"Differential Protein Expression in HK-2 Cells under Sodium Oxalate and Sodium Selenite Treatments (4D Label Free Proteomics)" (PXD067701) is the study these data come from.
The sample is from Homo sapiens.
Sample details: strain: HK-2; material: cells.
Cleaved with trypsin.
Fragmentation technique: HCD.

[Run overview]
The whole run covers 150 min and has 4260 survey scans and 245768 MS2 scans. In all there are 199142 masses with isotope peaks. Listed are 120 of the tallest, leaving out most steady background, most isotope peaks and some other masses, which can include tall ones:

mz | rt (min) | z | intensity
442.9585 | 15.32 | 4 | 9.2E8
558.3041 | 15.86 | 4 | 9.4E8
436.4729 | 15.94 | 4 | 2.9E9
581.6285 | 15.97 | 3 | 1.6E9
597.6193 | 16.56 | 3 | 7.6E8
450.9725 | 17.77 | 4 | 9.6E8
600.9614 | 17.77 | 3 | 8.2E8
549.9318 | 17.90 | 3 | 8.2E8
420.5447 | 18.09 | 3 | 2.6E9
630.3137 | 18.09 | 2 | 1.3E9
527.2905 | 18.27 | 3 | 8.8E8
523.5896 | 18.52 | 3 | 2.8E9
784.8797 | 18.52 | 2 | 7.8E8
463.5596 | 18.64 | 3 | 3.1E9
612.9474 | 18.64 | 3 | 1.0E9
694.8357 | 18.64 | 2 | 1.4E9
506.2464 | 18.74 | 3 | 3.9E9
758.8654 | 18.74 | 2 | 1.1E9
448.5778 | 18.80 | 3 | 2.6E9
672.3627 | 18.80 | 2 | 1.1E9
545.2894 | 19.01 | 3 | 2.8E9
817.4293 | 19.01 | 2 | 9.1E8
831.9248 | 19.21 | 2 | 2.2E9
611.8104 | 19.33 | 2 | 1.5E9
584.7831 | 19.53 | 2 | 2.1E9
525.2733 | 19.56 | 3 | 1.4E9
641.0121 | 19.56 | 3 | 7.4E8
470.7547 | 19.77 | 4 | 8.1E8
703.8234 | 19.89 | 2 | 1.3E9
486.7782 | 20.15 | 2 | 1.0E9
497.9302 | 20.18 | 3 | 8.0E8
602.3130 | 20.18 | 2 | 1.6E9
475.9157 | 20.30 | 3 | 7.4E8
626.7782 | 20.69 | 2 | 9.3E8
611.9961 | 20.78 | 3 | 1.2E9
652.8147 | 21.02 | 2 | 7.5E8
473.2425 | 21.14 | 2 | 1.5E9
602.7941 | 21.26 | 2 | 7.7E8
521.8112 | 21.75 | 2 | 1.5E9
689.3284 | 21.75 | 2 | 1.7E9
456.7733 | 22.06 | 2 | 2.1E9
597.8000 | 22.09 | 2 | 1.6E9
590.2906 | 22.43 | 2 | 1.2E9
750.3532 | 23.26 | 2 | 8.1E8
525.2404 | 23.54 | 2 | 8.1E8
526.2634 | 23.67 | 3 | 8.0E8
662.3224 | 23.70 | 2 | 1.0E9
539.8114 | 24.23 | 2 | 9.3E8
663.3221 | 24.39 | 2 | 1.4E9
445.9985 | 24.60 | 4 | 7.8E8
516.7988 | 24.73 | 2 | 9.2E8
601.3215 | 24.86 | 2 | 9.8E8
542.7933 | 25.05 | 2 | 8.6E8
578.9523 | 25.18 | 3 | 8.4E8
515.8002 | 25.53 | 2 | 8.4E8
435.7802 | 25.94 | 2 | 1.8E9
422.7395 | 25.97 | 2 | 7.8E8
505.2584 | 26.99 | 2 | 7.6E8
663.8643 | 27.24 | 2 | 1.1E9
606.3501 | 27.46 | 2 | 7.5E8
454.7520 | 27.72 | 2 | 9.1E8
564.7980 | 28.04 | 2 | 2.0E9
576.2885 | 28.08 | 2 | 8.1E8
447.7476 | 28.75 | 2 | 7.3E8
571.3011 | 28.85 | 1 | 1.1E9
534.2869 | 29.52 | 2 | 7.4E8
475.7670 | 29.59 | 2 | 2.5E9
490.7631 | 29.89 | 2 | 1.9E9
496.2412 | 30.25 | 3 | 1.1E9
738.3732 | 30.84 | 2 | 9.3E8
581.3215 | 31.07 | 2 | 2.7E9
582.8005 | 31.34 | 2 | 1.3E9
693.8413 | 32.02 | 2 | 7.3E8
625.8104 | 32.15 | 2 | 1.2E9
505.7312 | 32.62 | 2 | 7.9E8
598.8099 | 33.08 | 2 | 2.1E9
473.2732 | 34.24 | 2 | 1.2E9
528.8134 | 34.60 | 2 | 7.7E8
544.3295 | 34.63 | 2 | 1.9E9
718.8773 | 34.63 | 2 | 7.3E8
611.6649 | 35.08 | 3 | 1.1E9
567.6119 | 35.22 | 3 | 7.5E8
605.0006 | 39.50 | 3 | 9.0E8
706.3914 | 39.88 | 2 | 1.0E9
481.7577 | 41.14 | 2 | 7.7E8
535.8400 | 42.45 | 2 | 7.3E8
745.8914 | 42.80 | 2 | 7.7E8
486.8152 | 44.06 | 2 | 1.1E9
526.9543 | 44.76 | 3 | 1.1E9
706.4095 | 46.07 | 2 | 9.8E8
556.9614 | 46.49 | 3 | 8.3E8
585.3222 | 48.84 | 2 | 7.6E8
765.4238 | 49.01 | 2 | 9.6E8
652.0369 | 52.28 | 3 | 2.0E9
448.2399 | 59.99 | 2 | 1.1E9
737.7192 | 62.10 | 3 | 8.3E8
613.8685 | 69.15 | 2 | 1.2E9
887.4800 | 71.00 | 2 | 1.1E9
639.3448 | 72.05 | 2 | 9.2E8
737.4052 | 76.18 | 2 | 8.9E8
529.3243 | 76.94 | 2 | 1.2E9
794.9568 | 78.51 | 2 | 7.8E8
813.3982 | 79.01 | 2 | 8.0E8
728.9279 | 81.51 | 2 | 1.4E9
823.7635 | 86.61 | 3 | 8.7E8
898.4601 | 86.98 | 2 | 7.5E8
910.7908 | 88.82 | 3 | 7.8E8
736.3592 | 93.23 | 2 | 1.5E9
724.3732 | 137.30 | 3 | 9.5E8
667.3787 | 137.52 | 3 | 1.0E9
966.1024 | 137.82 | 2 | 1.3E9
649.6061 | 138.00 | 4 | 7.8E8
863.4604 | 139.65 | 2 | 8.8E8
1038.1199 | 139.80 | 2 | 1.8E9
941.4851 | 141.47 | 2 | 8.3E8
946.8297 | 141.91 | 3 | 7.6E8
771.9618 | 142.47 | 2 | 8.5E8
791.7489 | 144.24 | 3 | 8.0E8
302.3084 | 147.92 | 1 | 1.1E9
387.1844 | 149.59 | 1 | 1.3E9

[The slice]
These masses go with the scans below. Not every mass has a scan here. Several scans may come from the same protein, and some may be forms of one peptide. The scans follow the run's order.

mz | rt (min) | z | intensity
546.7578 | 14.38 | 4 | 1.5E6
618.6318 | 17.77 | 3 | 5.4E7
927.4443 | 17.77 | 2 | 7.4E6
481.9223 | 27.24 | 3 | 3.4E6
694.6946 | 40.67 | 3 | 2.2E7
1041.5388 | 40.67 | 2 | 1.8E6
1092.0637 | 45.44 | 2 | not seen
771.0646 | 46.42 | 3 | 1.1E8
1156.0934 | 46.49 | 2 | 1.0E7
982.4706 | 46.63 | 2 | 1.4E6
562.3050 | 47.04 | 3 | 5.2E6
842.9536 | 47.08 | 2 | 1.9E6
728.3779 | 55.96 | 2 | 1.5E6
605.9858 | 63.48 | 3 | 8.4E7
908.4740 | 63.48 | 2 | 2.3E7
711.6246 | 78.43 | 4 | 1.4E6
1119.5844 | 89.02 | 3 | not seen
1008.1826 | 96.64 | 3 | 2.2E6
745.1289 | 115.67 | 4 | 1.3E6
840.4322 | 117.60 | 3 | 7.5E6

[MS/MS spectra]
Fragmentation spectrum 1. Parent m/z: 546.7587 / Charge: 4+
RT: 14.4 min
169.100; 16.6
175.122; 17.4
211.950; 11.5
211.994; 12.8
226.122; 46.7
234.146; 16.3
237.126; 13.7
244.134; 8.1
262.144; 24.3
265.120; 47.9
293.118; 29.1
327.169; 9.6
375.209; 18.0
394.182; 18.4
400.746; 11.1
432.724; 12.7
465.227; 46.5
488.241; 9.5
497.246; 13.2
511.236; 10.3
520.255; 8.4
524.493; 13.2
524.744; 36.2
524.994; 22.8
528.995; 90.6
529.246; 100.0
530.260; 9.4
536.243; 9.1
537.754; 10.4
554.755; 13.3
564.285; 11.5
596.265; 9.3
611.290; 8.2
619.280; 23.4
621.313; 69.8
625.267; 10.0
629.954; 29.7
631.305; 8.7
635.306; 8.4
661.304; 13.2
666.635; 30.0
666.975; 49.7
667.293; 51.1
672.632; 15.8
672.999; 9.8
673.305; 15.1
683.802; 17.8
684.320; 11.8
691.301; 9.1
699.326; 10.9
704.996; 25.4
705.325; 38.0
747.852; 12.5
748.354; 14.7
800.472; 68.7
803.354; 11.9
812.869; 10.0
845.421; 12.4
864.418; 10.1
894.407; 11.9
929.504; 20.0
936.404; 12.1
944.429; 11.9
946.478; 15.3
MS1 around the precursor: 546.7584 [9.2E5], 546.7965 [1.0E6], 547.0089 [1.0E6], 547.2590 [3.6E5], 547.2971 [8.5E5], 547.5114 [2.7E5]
Peak labels: y2 at 234.146, y3 at 394.182, y5 at 564.285, y6 at 621.313, y7++ at 375.209, y8 at 864.418, y8++ at 432.724, y9++ at 497.246, y10++ at 554.755, y11++ at 619.280, y12++ at 683.802, y13++ at 747.852, y16++ at 944.429, y16+++ at 629.954, y17+++ at 672.632, y18+++ at 704.996, y18++++ at 528.995, b2 at 169.100, b10++ at 596.265, y9-H2O++ at 488.241, y14-H2O++ at 803.354, b8-H2O++ at 465.227, int. PQT at 327.169, y18++++ M+1 at 529.246, y18+++ M+1 at 705.325, y13++ M+1 at 748.354
Suggested sequence: APQTYEKEEDEDKGVAC[Carbamidomethyl]SK 99%
Source protein: AT-rich interactive domain-containing protein 1B (ARID1B, Q8NFD5)

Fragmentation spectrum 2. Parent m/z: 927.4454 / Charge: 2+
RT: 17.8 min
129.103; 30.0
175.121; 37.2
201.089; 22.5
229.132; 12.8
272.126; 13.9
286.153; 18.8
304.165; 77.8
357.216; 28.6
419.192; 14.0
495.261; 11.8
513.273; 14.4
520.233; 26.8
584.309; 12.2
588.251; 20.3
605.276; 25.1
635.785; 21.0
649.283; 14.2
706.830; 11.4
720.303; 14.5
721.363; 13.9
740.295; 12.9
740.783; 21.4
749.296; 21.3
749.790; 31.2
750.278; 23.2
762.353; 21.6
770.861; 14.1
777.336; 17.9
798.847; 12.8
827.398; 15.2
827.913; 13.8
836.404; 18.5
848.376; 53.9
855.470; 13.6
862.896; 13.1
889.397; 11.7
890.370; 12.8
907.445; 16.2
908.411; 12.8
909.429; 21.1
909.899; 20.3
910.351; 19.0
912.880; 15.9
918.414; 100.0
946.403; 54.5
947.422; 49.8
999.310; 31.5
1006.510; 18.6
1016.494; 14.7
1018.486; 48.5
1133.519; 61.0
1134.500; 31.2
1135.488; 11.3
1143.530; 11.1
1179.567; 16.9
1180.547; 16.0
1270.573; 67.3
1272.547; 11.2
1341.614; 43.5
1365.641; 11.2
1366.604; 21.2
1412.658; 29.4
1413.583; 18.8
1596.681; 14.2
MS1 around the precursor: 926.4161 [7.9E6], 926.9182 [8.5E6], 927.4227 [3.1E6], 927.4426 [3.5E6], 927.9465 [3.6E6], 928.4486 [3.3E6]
Peak labels: y1 at 175.121, y4 at 520.233, y5 at 649.283, y6 at 777.336, y7 at 848.376, y9 at 1018.486, y10 at 1133.519, y11 at 1270.573, y11++ at 635.785, y12 at 1341.614, y13 at 1412.658, y13++ at 706.830, y14++ at 770.861, y15++ at 827.398, b2 at 201.089, b5 at 513.273, b6 at 584.309, b7 at 721.363, b8 at 836.404, b9 at 907.445, b10 at 1006.510, y14-NH3++ at 762.353, b5-H2O at 495.261
Suggested sequence: EAIQAAHDAVAQEGQC[Carbamidomethyl]R 99%
Source protein: Ubiquitin carboxyl-terminal hydrolase isozyme L1 (UCHL1, P09936)

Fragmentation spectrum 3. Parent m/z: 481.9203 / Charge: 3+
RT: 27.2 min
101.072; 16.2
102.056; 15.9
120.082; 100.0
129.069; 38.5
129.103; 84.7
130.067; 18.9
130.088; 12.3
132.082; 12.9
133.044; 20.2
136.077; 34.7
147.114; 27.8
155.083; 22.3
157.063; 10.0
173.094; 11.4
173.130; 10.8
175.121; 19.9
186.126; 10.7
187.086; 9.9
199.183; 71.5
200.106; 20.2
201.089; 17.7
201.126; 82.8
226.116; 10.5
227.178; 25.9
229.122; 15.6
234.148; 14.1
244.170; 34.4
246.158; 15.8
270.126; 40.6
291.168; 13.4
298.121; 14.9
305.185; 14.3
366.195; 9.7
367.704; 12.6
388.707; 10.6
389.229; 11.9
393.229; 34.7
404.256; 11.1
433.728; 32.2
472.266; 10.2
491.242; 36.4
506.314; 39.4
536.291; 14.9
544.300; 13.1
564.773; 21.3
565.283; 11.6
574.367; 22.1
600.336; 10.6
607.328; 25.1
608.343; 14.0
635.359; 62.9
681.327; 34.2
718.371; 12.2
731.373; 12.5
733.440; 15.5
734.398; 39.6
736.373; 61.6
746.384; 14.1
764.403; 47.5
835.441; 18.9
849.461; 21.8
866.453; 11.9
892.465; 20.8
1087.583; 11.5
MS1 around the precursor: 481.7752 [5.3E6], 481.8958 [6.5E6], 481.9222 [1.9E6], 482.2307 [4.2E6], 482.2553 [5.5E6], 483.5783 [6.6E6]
Peak labels: no assignments
Suggested sequence: not identified

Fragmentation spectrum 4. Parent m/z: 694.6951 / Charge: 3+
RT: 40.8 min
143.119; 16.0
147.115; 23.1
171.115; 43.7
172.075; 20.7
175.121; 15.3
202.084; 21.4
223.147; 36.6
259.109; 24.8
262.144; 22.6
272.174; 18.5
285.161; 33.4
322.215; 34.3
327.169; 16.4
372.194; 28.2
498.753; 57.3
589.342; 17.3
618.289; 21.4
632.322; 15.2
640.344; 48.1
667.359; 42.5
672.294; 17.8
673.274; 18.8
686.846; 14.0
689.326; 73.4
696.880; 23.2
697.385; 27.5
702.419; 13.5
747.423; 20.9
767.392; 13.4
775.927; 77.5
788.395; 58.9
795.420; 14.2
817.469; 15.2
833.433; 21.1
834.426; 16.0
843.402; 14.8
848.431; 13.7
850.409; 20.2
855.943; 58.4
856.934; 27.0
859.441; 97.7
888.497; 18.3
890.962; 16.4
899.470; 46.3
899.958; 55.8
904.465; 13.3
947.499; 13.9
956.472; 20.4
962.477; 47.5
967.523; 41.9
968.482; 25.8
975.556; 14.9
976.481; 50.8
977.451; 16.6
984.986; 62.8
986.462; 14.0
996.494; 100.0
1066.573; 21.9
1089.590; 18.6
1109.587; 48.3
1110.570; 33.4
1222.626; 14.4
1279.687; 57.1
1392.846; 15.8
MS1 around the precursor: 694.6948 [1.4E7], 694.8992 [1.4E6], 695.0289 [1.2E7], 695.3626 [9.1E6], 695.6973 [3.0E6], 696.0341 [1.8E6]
Peak labels: y1 at 147.115, y2 at 262.144, y5 at 618.289, y6 at 689.326, y7 at 788.395, y8 at 859.441, y9 at 996.494, y9++ at 498.753, y10 at 1109.587, y12 at 1279.687, y12++ at 640.344, y13++ at 696.880, y14++ at 747.423, y15++ at 775.927, y16++ at 855.943, y17++ at 899.470, y18++ at 956.472, y19++ at 984.986, b2 at 171.115, b3 at 285.161, b4 at 372.194, b14++ at 697.385, b19++ at 968.482, y6-NH3 at 672.294, y15-NH3++ at 767.392, y17-NH3++ at 890.962, y19-NH3++ at 976.481, b7-NH3 at 673.274, a2 at 143.119, int. GN at 172.075, int. NS at 202.084, int. GNS at 259.109
Suggested sequence: IGNSC[Carbamidomethyl]GTIGLIHAVANNQDK 99%
Source protein: Ubiquitin carboxyl-terminal hydrolase isozyme L1 (UCHL1, P09936)

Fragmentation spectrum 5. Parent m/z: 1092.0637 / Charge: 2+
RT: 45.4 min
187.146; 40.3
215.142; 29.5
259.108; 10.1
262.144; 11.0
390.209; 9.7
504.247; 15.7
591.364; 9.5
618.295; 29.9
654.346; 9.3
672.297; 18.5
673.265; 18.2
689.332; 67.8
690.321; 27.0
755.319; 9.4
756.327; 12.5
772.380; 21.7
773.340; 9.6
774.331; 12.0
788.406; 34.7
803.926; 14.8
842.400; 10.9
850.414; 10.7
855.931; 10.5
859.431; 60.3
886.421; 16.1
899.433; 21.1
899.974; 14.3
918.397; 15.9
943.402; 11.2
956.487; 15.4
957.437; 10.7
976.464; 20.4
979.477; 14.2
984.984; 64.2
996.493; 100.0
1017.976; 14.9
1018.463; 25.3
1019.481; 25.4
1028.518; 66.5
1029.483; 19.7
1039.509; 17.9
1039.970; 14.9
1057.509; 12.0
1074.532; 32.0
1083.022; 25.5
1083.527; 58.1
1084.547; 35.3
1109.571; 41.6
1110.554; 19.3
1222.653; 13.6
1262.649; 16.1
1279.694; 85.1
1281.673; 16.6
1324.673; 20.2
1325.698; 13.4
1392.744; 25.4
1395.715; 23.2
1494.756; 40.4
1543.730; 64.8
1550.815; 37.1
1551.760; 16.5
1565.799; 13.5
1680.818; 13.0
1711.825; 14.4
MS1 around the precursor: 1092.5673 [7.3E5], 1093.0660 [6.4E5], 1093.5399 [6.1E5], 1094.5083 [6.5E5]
Compared with scan 4, the neutral mass is about 101.05 Da heavier. The peaks in common include scan 4's y7, y8, y9, y10, y12, y16++, y18++ and y19++.
Peak labels: y2 at 262.144, y4 at 504.247, y5 at 618.295, y6 at 689.332, y7 at 788.406, y8 at 859.431, y9 at 996.493, y10 at 1109.571, y11 at 1222.653, y12 at 1279.694, y13 at 1392.744, y15 at 1550.815, y16++ at 855.931, y17++ at 899.433, y18++ at 956.487, y19++ at 984.984, b2 at 215.142, b11 at 1074.532, b13 at 1324.673, b14 at 1395.715, b15 at 1494.756, b16 at 1565.799, y6-NH3 at 672.297, y8-NH3 at 842.400, y9-NH3 at 979.477, y12-NH3 at 1262.649, y19-NH3++ at 976.464, b7-NH3 at 673.265, b8-H2O at 773.340, b9-H2O at 886.421, b11-NH3 at 1057.509, a2 at 187.146, prec-H2O++ at 1083.022, prec-NH3++ at 1083.527
Suggested sequence: TIGNSC[Carbamidomethyl]GTIGLIHAVANNQDK 99%
Source protein: Ubiquitin carboxyl-terminal hydrolase isozyme L1 (UCHL1, P09936)

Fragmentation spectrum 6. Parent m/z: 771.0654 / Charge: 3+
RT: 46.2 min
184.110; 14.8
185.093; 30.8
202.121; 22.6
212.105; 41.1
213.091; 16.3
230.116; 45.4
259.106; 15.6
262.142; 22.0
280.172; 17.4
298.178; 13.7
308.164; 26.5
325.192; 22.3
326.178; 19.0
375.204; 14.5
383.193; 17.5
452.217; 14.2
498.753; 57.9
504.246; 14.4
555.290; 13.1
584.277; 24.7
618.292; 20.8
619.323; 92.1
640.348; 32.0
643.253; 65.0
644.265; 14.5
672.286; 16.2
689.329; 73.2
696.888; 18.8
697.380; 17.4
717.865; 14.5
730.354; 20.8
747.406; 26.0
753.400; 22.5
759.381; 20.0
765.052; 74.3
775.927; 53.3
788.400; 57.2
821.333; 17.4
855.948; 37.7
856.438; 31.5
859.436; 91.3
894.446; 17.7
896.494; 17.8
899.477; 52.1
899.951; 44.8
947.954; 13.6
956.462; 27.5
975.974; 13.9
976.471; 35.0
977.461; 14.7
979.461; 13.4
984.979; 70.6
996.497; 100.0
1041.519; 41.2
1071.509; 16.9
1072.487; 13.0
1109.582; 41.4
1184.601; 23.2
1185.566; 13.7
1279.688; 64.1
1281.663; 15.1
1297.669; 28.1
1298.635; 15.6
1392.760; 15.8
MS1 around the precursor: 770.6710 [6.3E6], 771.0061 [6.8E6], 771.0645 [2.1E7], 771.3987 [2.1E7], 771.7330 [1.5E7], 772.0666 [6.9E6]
Against scan 5, this peptide measures about 128.06 Da heavier. Shared peaks include that scan's y7, y8, y9, y10, y12, y13, y16++ and y19++.
Peak labels: y2 at 262.142, y4 at 504.246, y5 at 618.292, y6 at 689.329, y7 at 788.400, y8 at 859.436, y9 at 996.497, y9++ at 498.753, y10 at 1109.582, y10++ at 555.290, y12 at 1279.688, y12++ at 640.348, y13 at 1392.760, y13++ at 696.888, y14++ at 747.406, y15++ at 775.927, y16++ at 855.948, y19++ at 984.979, b2 at 230.116, y9-NH3 at 979.461, y19-H2O++ at 975.974, y19-NH3++ at 976.471, b2-H2O at 212.105, b2-NH3 at 213.091, b3-H2O at 325.192, b3-NH3 at 326.178, b4-NH3 at 383.193, b6-NH3 at 584.277, b11-H2O at 1071.509, b11-NH3 at 1072.487, b12-NH3 at 1185.566, b13-H2O at 1297.669, b14-H2O++ at 717.865, a2 at 202.121, prec-H2O+++ at 765.052, int. GNS at 259.106
Suggested sequence: QTIGNSC[Carbamidomethyl]GTIGLIHAVANNQDK 99%
Source protein: Ubiquitin carboxyl-terminal hydrolase isozyme L1 (UCHL1, P09936)

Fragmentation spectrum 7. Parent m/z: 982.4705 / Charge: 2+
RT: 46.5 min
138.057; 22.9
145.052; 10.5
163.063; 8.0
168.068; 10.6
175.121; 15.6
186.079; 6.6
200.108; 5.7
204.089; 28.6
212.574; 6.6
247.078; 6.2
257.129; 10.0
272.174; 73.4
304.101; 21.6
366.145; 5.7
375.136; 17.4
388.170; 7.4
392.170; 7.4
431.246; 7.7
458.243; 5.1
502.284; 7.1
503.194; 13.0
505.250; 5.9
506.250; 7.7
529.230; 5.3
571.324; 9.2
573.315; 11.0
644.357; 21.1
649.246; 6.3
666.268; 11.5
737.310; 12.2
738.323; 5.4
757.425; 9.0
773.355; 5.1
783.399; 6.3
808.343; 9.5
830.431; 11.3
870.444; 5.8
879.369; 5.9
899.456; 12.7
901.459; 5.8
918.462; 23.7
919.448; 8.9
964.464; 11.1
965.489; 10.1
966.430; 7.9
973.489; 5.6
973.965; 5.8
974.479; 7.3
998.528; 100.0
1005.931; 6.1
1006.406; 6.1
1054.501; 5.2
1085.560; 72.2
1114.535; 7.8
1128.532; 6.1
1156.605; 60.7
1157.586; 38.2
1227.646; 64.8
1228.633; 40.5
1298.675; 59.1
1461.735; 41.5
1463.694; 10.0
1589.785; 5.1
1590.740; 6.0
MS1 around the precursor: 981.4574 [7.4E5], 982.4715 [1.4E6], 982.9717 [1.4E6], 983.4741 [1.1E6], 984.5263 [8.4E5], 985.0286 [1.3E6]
Peak labels: y1 at 175.121, y3 at 431.246, y4 at 502.284, y5 at 573.315, y6 at 644.357, y7 at 830.431, y8 at 901.459, y9 at 998.528, y10 at 1085.560, y11 at 1156.605, y12 at 1227.646, y13 at 1298.675, y14 at 1461.735, y15 at 1589.785, b2 at 247.078, b3 at 304.101, b4 at 375.136, b5 at 503.194, b6 at 666.268, b7 at 737.310, b8 at 808.343, b9 at 879.369, b6-NH3 at 649.246, prec-NH3++ at 973.965, int. QQ at 257.129, int. MGAQ at 388.170
Suggested sequence: DMGAQYAAASPAWAAAQQR 99%
Source protein: AT-rich interactive domain-containing protein 1B (ARID1B, Q8NFD5)

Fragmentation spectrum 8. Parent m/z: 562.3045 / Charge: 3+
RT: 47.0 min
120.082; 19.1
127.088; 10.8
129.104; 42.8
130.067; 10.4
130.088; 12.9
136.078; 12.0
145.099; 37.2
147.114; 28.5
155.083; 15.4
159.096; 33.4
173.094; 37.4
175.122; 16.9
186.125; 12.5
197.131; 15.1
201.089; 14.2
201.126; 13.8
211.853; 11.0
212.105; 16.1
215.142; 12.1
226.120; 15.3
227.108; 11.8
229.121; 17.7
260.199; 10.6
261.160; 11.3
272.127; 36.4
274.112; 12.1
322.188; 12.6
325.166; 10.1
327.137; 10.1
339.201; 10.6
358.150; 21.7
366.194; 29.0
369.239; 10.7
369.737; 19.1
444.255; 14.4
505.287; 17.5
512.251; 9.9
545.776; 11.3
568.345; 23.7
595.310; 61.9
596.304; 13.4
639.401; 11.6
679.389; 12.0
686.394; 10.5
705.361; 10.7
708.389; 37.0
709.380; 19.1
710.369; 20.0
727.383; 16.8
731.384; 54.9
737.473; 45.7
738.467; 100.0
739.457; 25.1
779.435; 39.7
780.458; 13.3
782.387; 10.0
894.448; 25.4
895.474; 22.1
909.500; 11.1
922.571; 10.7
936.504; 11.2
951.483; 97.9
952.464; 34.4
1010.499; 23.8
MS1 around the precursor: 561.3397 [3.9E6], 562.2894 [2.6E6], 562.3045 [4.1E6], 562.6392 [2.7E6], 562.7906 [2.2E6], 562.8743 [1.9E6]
Peak labels: y1 at 147.114, y2 at 261.160, y4 at 505.287, y6 at 731.384, y6++ at 366.194, b6 at 727.383, y1-H2O at 129.104, y1-NH3 at 130.088, b6-H2O at 709.380, b6-NH3 at 710.369, b8-H2O at 936.504
Suggested sequence: QLKPMEINPEMLNK 90%
Source protein: Ubiquitin carboxyl-terminal hydrolase isozyme L1 (UCHL1, P09936)

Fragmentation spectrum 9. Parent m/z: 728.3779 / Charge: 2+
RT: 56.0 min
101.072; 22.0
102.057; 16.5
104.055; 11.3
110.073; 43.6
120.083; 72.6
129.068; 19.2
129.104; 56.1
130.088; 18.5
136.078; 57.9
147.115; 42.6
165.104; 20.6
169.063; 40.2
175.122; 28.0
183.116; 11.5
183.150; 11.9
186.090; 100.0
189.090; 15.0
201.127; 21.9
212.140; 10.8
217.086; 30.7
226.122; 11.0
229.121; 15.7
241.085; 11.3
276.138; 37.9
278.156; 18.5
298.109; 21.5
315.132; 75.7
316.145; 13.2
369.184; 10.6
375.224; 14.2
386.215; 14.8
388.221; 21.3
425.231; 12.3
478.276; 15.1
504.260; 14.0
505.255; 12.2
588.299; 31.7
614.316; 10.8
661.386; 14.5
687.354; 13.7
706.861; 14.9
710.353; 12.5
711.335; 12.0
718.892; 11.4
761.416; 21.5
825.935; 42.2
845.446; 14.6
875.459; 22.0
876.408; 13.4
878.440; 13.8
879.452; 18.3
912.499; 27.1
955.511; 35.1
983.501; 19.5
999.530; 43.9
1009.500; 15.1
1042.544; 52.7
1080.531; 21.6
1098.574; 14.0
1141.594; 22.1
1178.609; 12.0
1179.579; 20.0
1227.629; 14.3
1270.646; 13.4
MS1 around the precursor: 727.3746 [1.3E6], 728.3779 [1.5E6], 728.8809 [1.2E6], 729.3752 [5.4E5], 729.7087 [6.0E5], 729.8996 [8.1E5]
Peak labels: y1 at 147.115, y2 at 278.156, y5 at 687.354, y7 at 955.511, y8 at 1042.544, y9 at 1141.594, y10 at 1270.646, b2 at 186.090, b3 at 315.132, y1-H2O at 129.104, y1-NH3 at 130.088, b2-NH3 at 169.063, b3-NH3 at 298.109, imm(Q) at 101.072, imm(E) at 102.057, imm(M) at 104.055, imm(F) at 120.083, imm(Y) at 136.078
Suggested sequence: GQEVSPK[Carbamyl]VYFMK 90%
Source protein: Ubiquitin carboxyl-terminal hydrolase isozyme L1 (UCHL1, P09936)

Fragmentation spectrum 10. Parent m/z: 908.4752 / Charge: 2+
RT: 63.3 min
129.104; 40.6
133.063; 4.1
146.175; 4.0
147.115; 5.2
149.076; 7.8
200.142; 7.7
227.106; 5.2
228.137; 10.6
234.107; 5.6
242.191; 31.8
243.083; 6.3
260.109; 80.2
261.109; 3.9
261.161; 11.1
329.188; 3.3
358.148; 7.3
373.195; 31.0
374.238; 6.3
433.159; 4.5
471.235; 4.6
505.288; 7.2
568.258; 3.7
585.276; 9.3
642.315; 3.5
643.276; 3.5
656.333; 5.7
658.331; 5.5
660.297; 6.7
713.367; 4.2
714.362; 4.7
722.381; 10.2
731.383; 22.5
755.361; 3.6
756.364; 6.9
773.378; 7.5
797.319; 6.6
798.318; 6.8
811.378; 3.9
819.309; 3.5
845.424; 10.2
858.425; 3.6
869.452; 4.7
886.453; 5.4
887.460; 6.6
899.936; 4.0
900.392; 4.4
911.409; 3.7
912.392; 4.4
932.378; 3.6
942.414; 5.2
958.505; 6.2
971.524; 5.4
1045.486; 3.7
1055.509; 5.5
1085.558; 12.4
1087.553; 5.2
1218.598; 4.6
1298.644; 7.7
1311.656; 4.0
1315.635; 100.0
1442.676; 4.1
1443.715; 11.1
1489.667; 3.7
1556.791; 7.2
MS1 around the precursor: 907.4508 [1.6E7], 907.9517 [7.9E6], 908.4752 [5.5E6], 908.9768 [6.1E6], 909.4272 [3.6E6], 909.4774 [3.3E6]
Compared with scan 8, the neutral mass is about 131.04 Da heavier. The peaks in common include that scan's y1, y2, y4 and y6. Shifted by that mass: that scan's b6 to 858.425 (b7 here).
Peak labels: y1 at 147.115, y2 at 261.161, y3 at 374.238, y4 at 505.288, y6 at 731.383, y7 at 845.424, y8 at 958.505, y9 at 1087.553, y10 at 1218.598, y11 at 1315.635, y11++ at 658.331, y12 at 1443.715, y12++ at 722.381, b2 at 260.109, b3 at 373.195, b7 at 858.425, b8 at 971.524, b9 at 1085.558, b11 at 1311.656, b11++ at 656.333, b12 at 1442.676, y1-H2O at 129.104, y6-H2O at 713.367, y6-NH3 at 714.362, y8-NH3++ at 471.235, y11-NH3 at 1298.644, b2-NH3 at 243.083, prec-NH3++ at 899.936, int. IN-CO at 200.142, int. PE at 227.106, int. IN at 228.137, int. LK at 242.191, int. PME at 358.148, int. PMEIN at 585.276
Suggested sequence: MQLKPMEINPEMLNK 99%
Source protein: Ubiquitin carboxyl-terminal hydrolase isozyme L1 (UCHL1, P09936)

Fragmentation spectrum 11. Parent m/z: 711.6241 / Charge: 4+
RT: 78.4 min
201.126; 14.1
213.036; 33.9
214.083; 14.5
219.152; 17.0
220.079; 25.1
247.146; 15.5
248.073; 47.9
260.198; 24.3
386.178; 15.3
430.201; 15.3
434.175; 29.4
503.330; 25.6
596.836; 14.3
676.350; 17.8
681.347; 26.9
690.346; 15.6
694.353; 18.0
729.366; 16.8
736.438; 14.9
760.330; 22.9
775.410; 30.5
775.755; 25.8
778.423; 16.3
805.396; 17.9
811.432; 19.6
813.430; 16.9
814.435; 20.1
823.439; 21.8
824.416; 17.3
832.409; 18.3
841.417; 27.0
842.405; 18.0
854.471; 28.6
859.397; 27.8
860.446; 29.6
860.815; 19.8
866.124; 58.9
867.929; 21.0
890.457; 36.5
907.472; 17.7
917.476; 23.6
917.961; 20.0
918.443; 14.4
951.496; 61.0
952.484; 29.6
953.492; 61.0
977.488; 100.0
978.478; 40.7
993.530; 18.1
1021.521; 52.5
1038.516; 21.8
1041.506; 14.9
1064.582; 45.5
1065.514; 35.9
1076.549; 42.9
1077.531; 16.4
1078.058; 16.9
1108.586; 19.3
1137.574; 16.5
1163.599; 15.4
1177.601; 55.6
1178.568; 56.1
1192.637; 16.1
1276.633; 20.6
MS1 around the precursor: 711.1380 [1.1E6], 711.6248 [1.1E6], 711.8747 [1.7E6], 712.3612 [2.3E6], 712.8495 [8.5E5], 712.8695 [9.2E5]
Peak labels: y2 at 260.198, y5 at 503.330, y9 at 951.496, y10 at 1064.582, y11 at 1192.637, y11++ at 596.836, y14++ at 775.410, y15++ at 832.409, y16++ at 867.929, y17++ at 917.476, y19++ at 1021.521, y19+++ at 681.347, y20++ at 1078.058, y22+++ at 775.755, y23+++ at 813.430, y25+++ at 866.124, b2 at 248.073, b17++ at 890.457, y7-H2O at 729.366, b13-H2O at 1276.633, a2 at 220.079
Suggested sequence: SC[Carbamidomethyl]GTIGLIHAVANNQDKLGFEDGSVLK 99%
Source protein: Ubiquitin carboxyl-terminal hydrolase isozyme L1 (UCHL1, P09936)

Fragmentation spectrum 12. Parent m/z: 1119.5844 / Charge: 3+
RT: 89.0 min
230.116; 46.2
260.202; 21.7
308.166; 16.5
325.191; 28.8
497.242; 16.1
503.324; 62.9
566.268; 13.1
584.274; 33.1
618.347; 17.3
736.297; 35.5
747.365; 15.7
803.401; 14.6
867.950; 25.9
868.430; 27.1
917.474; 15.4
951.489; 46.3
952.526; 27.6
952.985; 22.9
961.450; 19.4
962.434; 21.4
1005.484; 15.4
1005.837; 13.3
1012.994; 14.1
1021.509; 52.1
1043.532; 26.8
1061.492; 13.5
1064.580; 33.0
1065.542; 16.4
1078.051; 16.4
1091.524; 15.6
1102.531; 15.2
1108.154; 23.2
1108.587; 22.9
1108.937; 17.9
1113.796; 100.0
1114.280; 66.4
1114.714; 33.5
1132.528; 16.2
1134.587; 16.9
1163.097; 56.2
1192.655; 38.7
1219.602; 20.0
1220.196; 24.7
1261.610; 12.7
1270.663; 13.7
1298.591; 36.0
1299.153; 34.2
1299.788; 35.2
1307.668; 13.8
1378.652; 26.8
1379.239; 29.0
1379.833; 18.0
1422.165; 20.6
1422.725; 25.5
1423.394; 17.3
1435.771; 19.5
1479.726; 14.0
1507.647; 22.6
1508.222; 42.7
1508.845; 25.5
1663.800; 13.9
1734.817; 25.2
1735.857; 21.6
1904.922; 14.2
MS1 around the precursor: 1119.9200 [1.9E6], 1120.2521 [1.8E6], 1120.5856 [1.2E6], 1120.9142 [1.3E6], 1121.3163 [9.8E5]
Compared with scan 11, the neutral mass is about 513.26 Da heavier. Shared peaks include scan 11's y2, y5, y9, y10, y11, y17++, y19++ and y20++.
Peak labels: y2 at 260.202, y5 at 503.324, y6 at 618.347, y9 at 951.489, y10 at 1064.580, y11 at 1192.655, y12 at 1307.668, y13 at 1435.771, y15 at 1663.800, y16++ at 867.950, y17++ at 917.474, y18++ at 952.985, y19++ at 1021.509, y20++ at 1078.051, y21++ at 1134.587, y22++ at 1163.097, b2 at 230.116, y19-NH3++ at 1012.994, b3-H2O at 325.191, b5-NH3 at 497.242, b6-NH3 at 584.274, b16-NH3++ at 803.401, b19-NH3 at 1904.922
Suggested sequence: QTIGNSC[Carbamidomethyl]GTIGLIHAVANNQDKLGFEDGSVLK 99%
Source protein: Ubiquitin carboxyl-terminal hydrolase isozyme L1 (UCHL1, P09936)

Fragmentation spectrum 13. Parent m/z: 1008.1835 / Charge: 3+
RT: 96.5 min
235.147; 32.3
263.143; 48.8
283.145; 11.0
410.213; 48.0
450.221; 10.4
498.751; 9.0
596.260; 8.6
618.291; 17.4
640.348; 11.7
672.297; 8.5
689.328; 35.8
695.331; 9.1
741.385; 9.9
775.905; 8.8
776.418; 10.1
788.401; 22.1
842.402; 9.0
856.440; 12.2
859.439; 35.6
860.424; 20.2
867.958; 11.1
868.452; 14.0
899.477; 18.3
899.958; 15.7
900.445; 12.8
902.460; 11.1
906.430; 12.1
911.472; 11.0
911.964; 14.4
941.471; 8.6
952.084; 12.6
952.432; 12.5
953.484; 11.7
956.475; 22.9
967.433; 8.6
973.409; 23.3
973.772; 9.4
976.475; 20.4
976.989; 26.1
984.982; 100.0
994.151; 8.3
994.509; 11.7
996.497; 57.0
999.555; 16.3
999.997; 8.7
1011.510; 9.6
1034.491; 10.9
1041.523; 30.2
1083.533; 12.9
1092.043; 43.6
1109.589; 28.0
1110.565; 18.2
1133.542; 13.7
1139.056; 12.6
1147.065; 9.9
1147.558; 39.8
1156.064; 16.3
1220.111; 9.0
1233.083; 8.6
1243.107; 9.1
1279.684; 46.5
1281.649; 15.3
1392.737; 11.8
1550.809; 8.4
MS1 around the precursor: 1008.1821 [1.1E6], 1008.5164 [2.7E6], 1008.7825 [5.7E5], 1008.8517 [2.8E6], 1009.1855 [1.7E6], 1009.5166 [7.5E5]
Against scan 6, this peptide measures about 711.35 Da heavier. Shared peaks include scan 6's y8, y9, y9++, y10, y12, y12++, y13 and y19++. Moved by the same mass: scan 6's b2 to 941.471 (b7 here).
Peak labels: y5 at 618.291, y6 at 689.328, y7 at 788.401, y8 at 859.439, y9 at 996.497, y9++ at 498.751, y10 at 1109.589, y12 at 1279.684, y12++ at 640.348, y13 at 1392.737, y15 at 1550.809, y15++ at 775.905, y18++ at 956.475, y19++ at 984.982, y20++ at 1041.523, y21++ at 1092.043, y22++ at 1156.064, b2 at 263.143, b3 at 410.213, b7 at 941.471, y6-NH3 at 672.297, y8-NH3 at 842.402, y19-NH3++ at 976.475, y21-NH3++ at 1083.533, y22-H2O++ at 1147.065, y22-NH3++ at 1147.558, b5-NH3 at 695.331, a2 at 235.147, int. FMK[Carbamyl] at 450.221
Suggested sequence: VYFMK[Carbamyl]QTIGNSC[Carbamidomethyl]GTIGLIHAVANNQDK 90%
Source protein: Ubiquitin carboxyl-terminal hydrolase isozyme L1 (UCHL1, P09936)

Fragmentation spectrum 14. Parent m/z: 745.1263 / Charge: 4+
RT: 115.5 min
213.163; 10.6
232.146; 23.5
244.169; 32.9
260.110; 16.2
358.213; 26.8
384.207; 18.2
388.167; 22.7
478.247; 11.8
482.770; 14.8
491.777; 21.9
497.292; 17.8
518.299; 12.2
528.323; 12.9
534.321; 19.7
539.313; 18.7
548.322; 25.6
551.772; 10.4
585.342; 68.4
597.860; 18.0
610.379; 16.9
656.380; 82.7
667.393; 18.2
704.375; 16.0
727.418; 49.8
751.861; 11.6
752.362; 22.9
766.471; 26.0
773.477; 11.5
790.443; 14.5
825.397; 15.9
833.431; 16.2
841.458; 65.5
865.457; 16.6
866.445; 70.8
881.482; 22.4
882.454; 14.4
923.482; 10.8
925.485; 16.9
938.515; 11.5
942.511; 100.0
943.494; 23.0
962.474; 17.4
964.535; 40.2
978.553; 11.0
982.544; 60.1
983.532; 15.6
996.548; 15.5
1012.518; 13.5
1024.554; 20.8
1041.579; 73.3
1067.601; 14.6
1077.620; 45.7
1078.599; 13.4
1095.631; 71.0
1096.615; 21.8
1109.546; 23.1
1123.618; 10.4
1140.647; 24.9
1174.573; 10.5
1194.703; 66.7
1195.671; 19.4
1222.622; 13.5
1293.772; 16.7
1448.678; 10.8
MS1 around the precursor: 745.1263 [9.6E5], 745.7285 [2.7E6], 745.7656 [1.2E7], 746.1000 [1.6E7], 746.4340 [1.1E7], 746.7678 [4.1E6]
Peak labels: y2 at 232.146, y7 at 865.457, y10 at 1174.573, y13++ at 751.861, y14++ at 825.397, b8++ at 478.247
Suggested sequence: VDDKVNFHFILFNN[Deamidated]VDGHLYELDGR 30%; alternatively VDDKVNFHFILFN[Deamidated]NVDGHLYELDGR 25%; alternatively something else 45%
The doubt is over which residue is modified.
Source protein: Ubiquitin carboxyl-terminal hydrolase isozyme L1 (UCHL1, P09936), if the peptide is right

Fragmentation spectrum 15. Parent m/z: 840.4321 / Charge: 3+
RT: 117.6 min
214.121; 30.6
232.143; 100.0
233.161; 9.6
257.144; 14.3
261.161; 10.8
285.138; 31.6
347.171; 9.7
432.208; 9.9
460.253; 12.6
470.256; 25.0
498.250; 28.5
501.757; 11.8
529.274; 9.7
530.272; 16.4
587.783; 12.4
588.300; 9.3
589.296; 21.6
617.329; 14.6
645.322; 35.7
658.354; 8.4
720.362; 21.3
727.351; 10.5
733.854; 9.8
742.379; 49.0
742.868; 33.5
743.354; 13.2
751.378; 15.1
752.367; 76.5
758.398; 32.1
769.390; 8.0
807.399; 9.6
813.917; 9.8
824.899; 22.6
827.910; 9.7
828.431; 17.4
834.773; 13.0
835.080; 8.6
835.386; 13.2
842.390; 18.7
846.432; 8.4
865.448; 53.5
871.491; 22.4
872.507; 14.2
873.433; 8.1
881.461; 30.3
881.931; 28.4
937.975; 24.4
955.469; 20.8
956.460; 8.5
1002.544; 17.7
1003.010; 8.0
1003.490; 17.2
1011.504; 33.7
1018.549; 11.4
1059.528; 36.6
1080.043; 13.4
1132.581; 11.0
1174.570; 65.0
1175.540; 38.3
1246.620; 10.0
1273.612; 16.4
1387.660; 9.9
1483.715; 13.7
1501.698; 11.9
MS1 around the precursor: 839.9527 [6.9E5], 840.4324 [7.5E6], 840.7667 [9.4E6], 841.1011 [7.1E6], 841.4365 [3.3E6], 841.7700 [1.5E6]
Peak labels: y2 at 232.143, y3 at 347.171, y4 at 460.253, y5 at 589.296, y6 at 752.367, y7 at 865.448, y8++ at 501.757, y9 at 1059.528, y9++ at 530.272, y10 at 1174.570, y10++ at 587.783, y11 at 1273.612, y12 at 1387.660, y13 at 1501.698, y14++ at 824.899, y16++ at 937.975, y17++ at 1011.504, y18++ at 1080.043, y18+++ at 720.362, y19+++ at 769.390, y20+++ at 807.399, b2 at 214.121, b4 at 498.250, b5 at 645.322, b6 at 758.398, b7 at 871.491, b8 at 1018.549, b9 at 1132.581, b10 at 1246.620, b14++ at 827.910, y13-H2O at 1483.715, y17-NH3++ at 1003.010, a4 at 470.256, int. FI at 261.161, int. FH at 285.138, int. FHF at 432.208
Suggested sequence: VNFHFILFNNVDGHLYELDGR 99%
Source protein: Ubiquitin carboxyl-terminal hydrolase isozyme L1 (UCHL1, P09936)

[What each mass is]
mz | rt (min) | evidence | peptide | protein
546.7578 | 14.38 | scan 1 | APQTYEKEEDEDKGVAC[Carbamidomethyl]SK | ARID1B
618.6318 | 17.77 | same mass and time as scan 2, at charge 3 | EAIQAAHDAVAQEGQC[Carbamidomethyl]R | UCHL1
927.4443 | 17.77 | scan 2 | EAIQAAHDAVAQEGQC[Carbamidomethyl]R | UCHL1
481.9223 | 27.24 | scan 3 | no label | -
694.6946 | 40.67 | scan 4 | IGNSC[Carbamidomethyl]GTIGLIHAVANNQDK | UCHL1
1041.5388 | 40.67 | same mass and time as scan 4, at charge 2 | IGNSC[Carbamidomethyl]GTIGLIHAVANNQDK | UCHL1
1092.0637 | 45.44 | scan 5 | TIGNSC[Carbamidomethyl]GTIGLIHAVANNQDK | UCHL1
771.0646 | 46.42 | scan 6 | QTIGNSC[Carbamidomethyl]GTIGLIHAVANNQDK | UCHL1
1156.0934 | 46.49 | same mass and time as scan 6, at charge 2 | QTIGNSC[Carbamidomethyl]GTIGLIHAVANNQDK | UCHL1
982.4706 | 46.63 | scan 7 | DMGAQYAAASPAWAAAQQR | ARID1B
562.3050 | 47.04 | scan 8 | QLKPMEINPEMLNK | UCHL1
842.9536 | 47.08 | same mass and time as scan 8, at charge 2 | QLKPMEINPEMLNK | UCHL1
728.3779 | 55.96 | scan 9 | GQEVSPK[Carbamyl]VYFMK | UCHL1
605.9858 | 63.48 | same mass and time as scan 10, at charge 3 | MQLKPMEINPEMLNK | UCHL1
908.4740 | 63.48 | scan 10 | MQLKPMEINPEMLNK | UCHL1
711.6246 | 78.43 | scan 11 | SC[Carbamidomethyl]GTIGLIHAVANNQDKLGFEDGSVLK | UCHL1
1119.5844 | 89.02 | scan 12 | QTIGNSC[Carbamidomethyl]GTIGLIHAVANNQDKLGFEDGSVLK | UCHL1
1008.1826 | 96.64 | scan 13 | VYFMK[Carbamyl]QTIGNSC[Carbamidomethyl]GTIGLIHAVANNQDK | UCHL1
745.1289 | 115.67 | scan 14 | VDDKVNFHFILFNN[Deamidated]VDGHLYELDGR (only a guess) | UCHL1, if the peptide is right
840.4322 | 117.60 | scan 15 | VNFHFILFNNVDGHLYELDGR | UCHL1

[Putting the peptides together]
- Scans 1 and 7: 2 peptides of AT-rich interactive domain-containing protein 1B (ARID1B, Q8NFD5). These scans cover residues 561-579 and 2061-2079 of its 2319 residues.
- Scans 2, 4, 5, 6, 8, 9, 10, 11, 12, 13 and 15: 11 peptides of Ubiquitin carboxyl-terminal hydrolase isozyme L1 (UCHL1, P09936). These scans cover residues 1-15, 72-115, 137-153 and 158-178 of its 223 residues. Scan 14 may belong here too.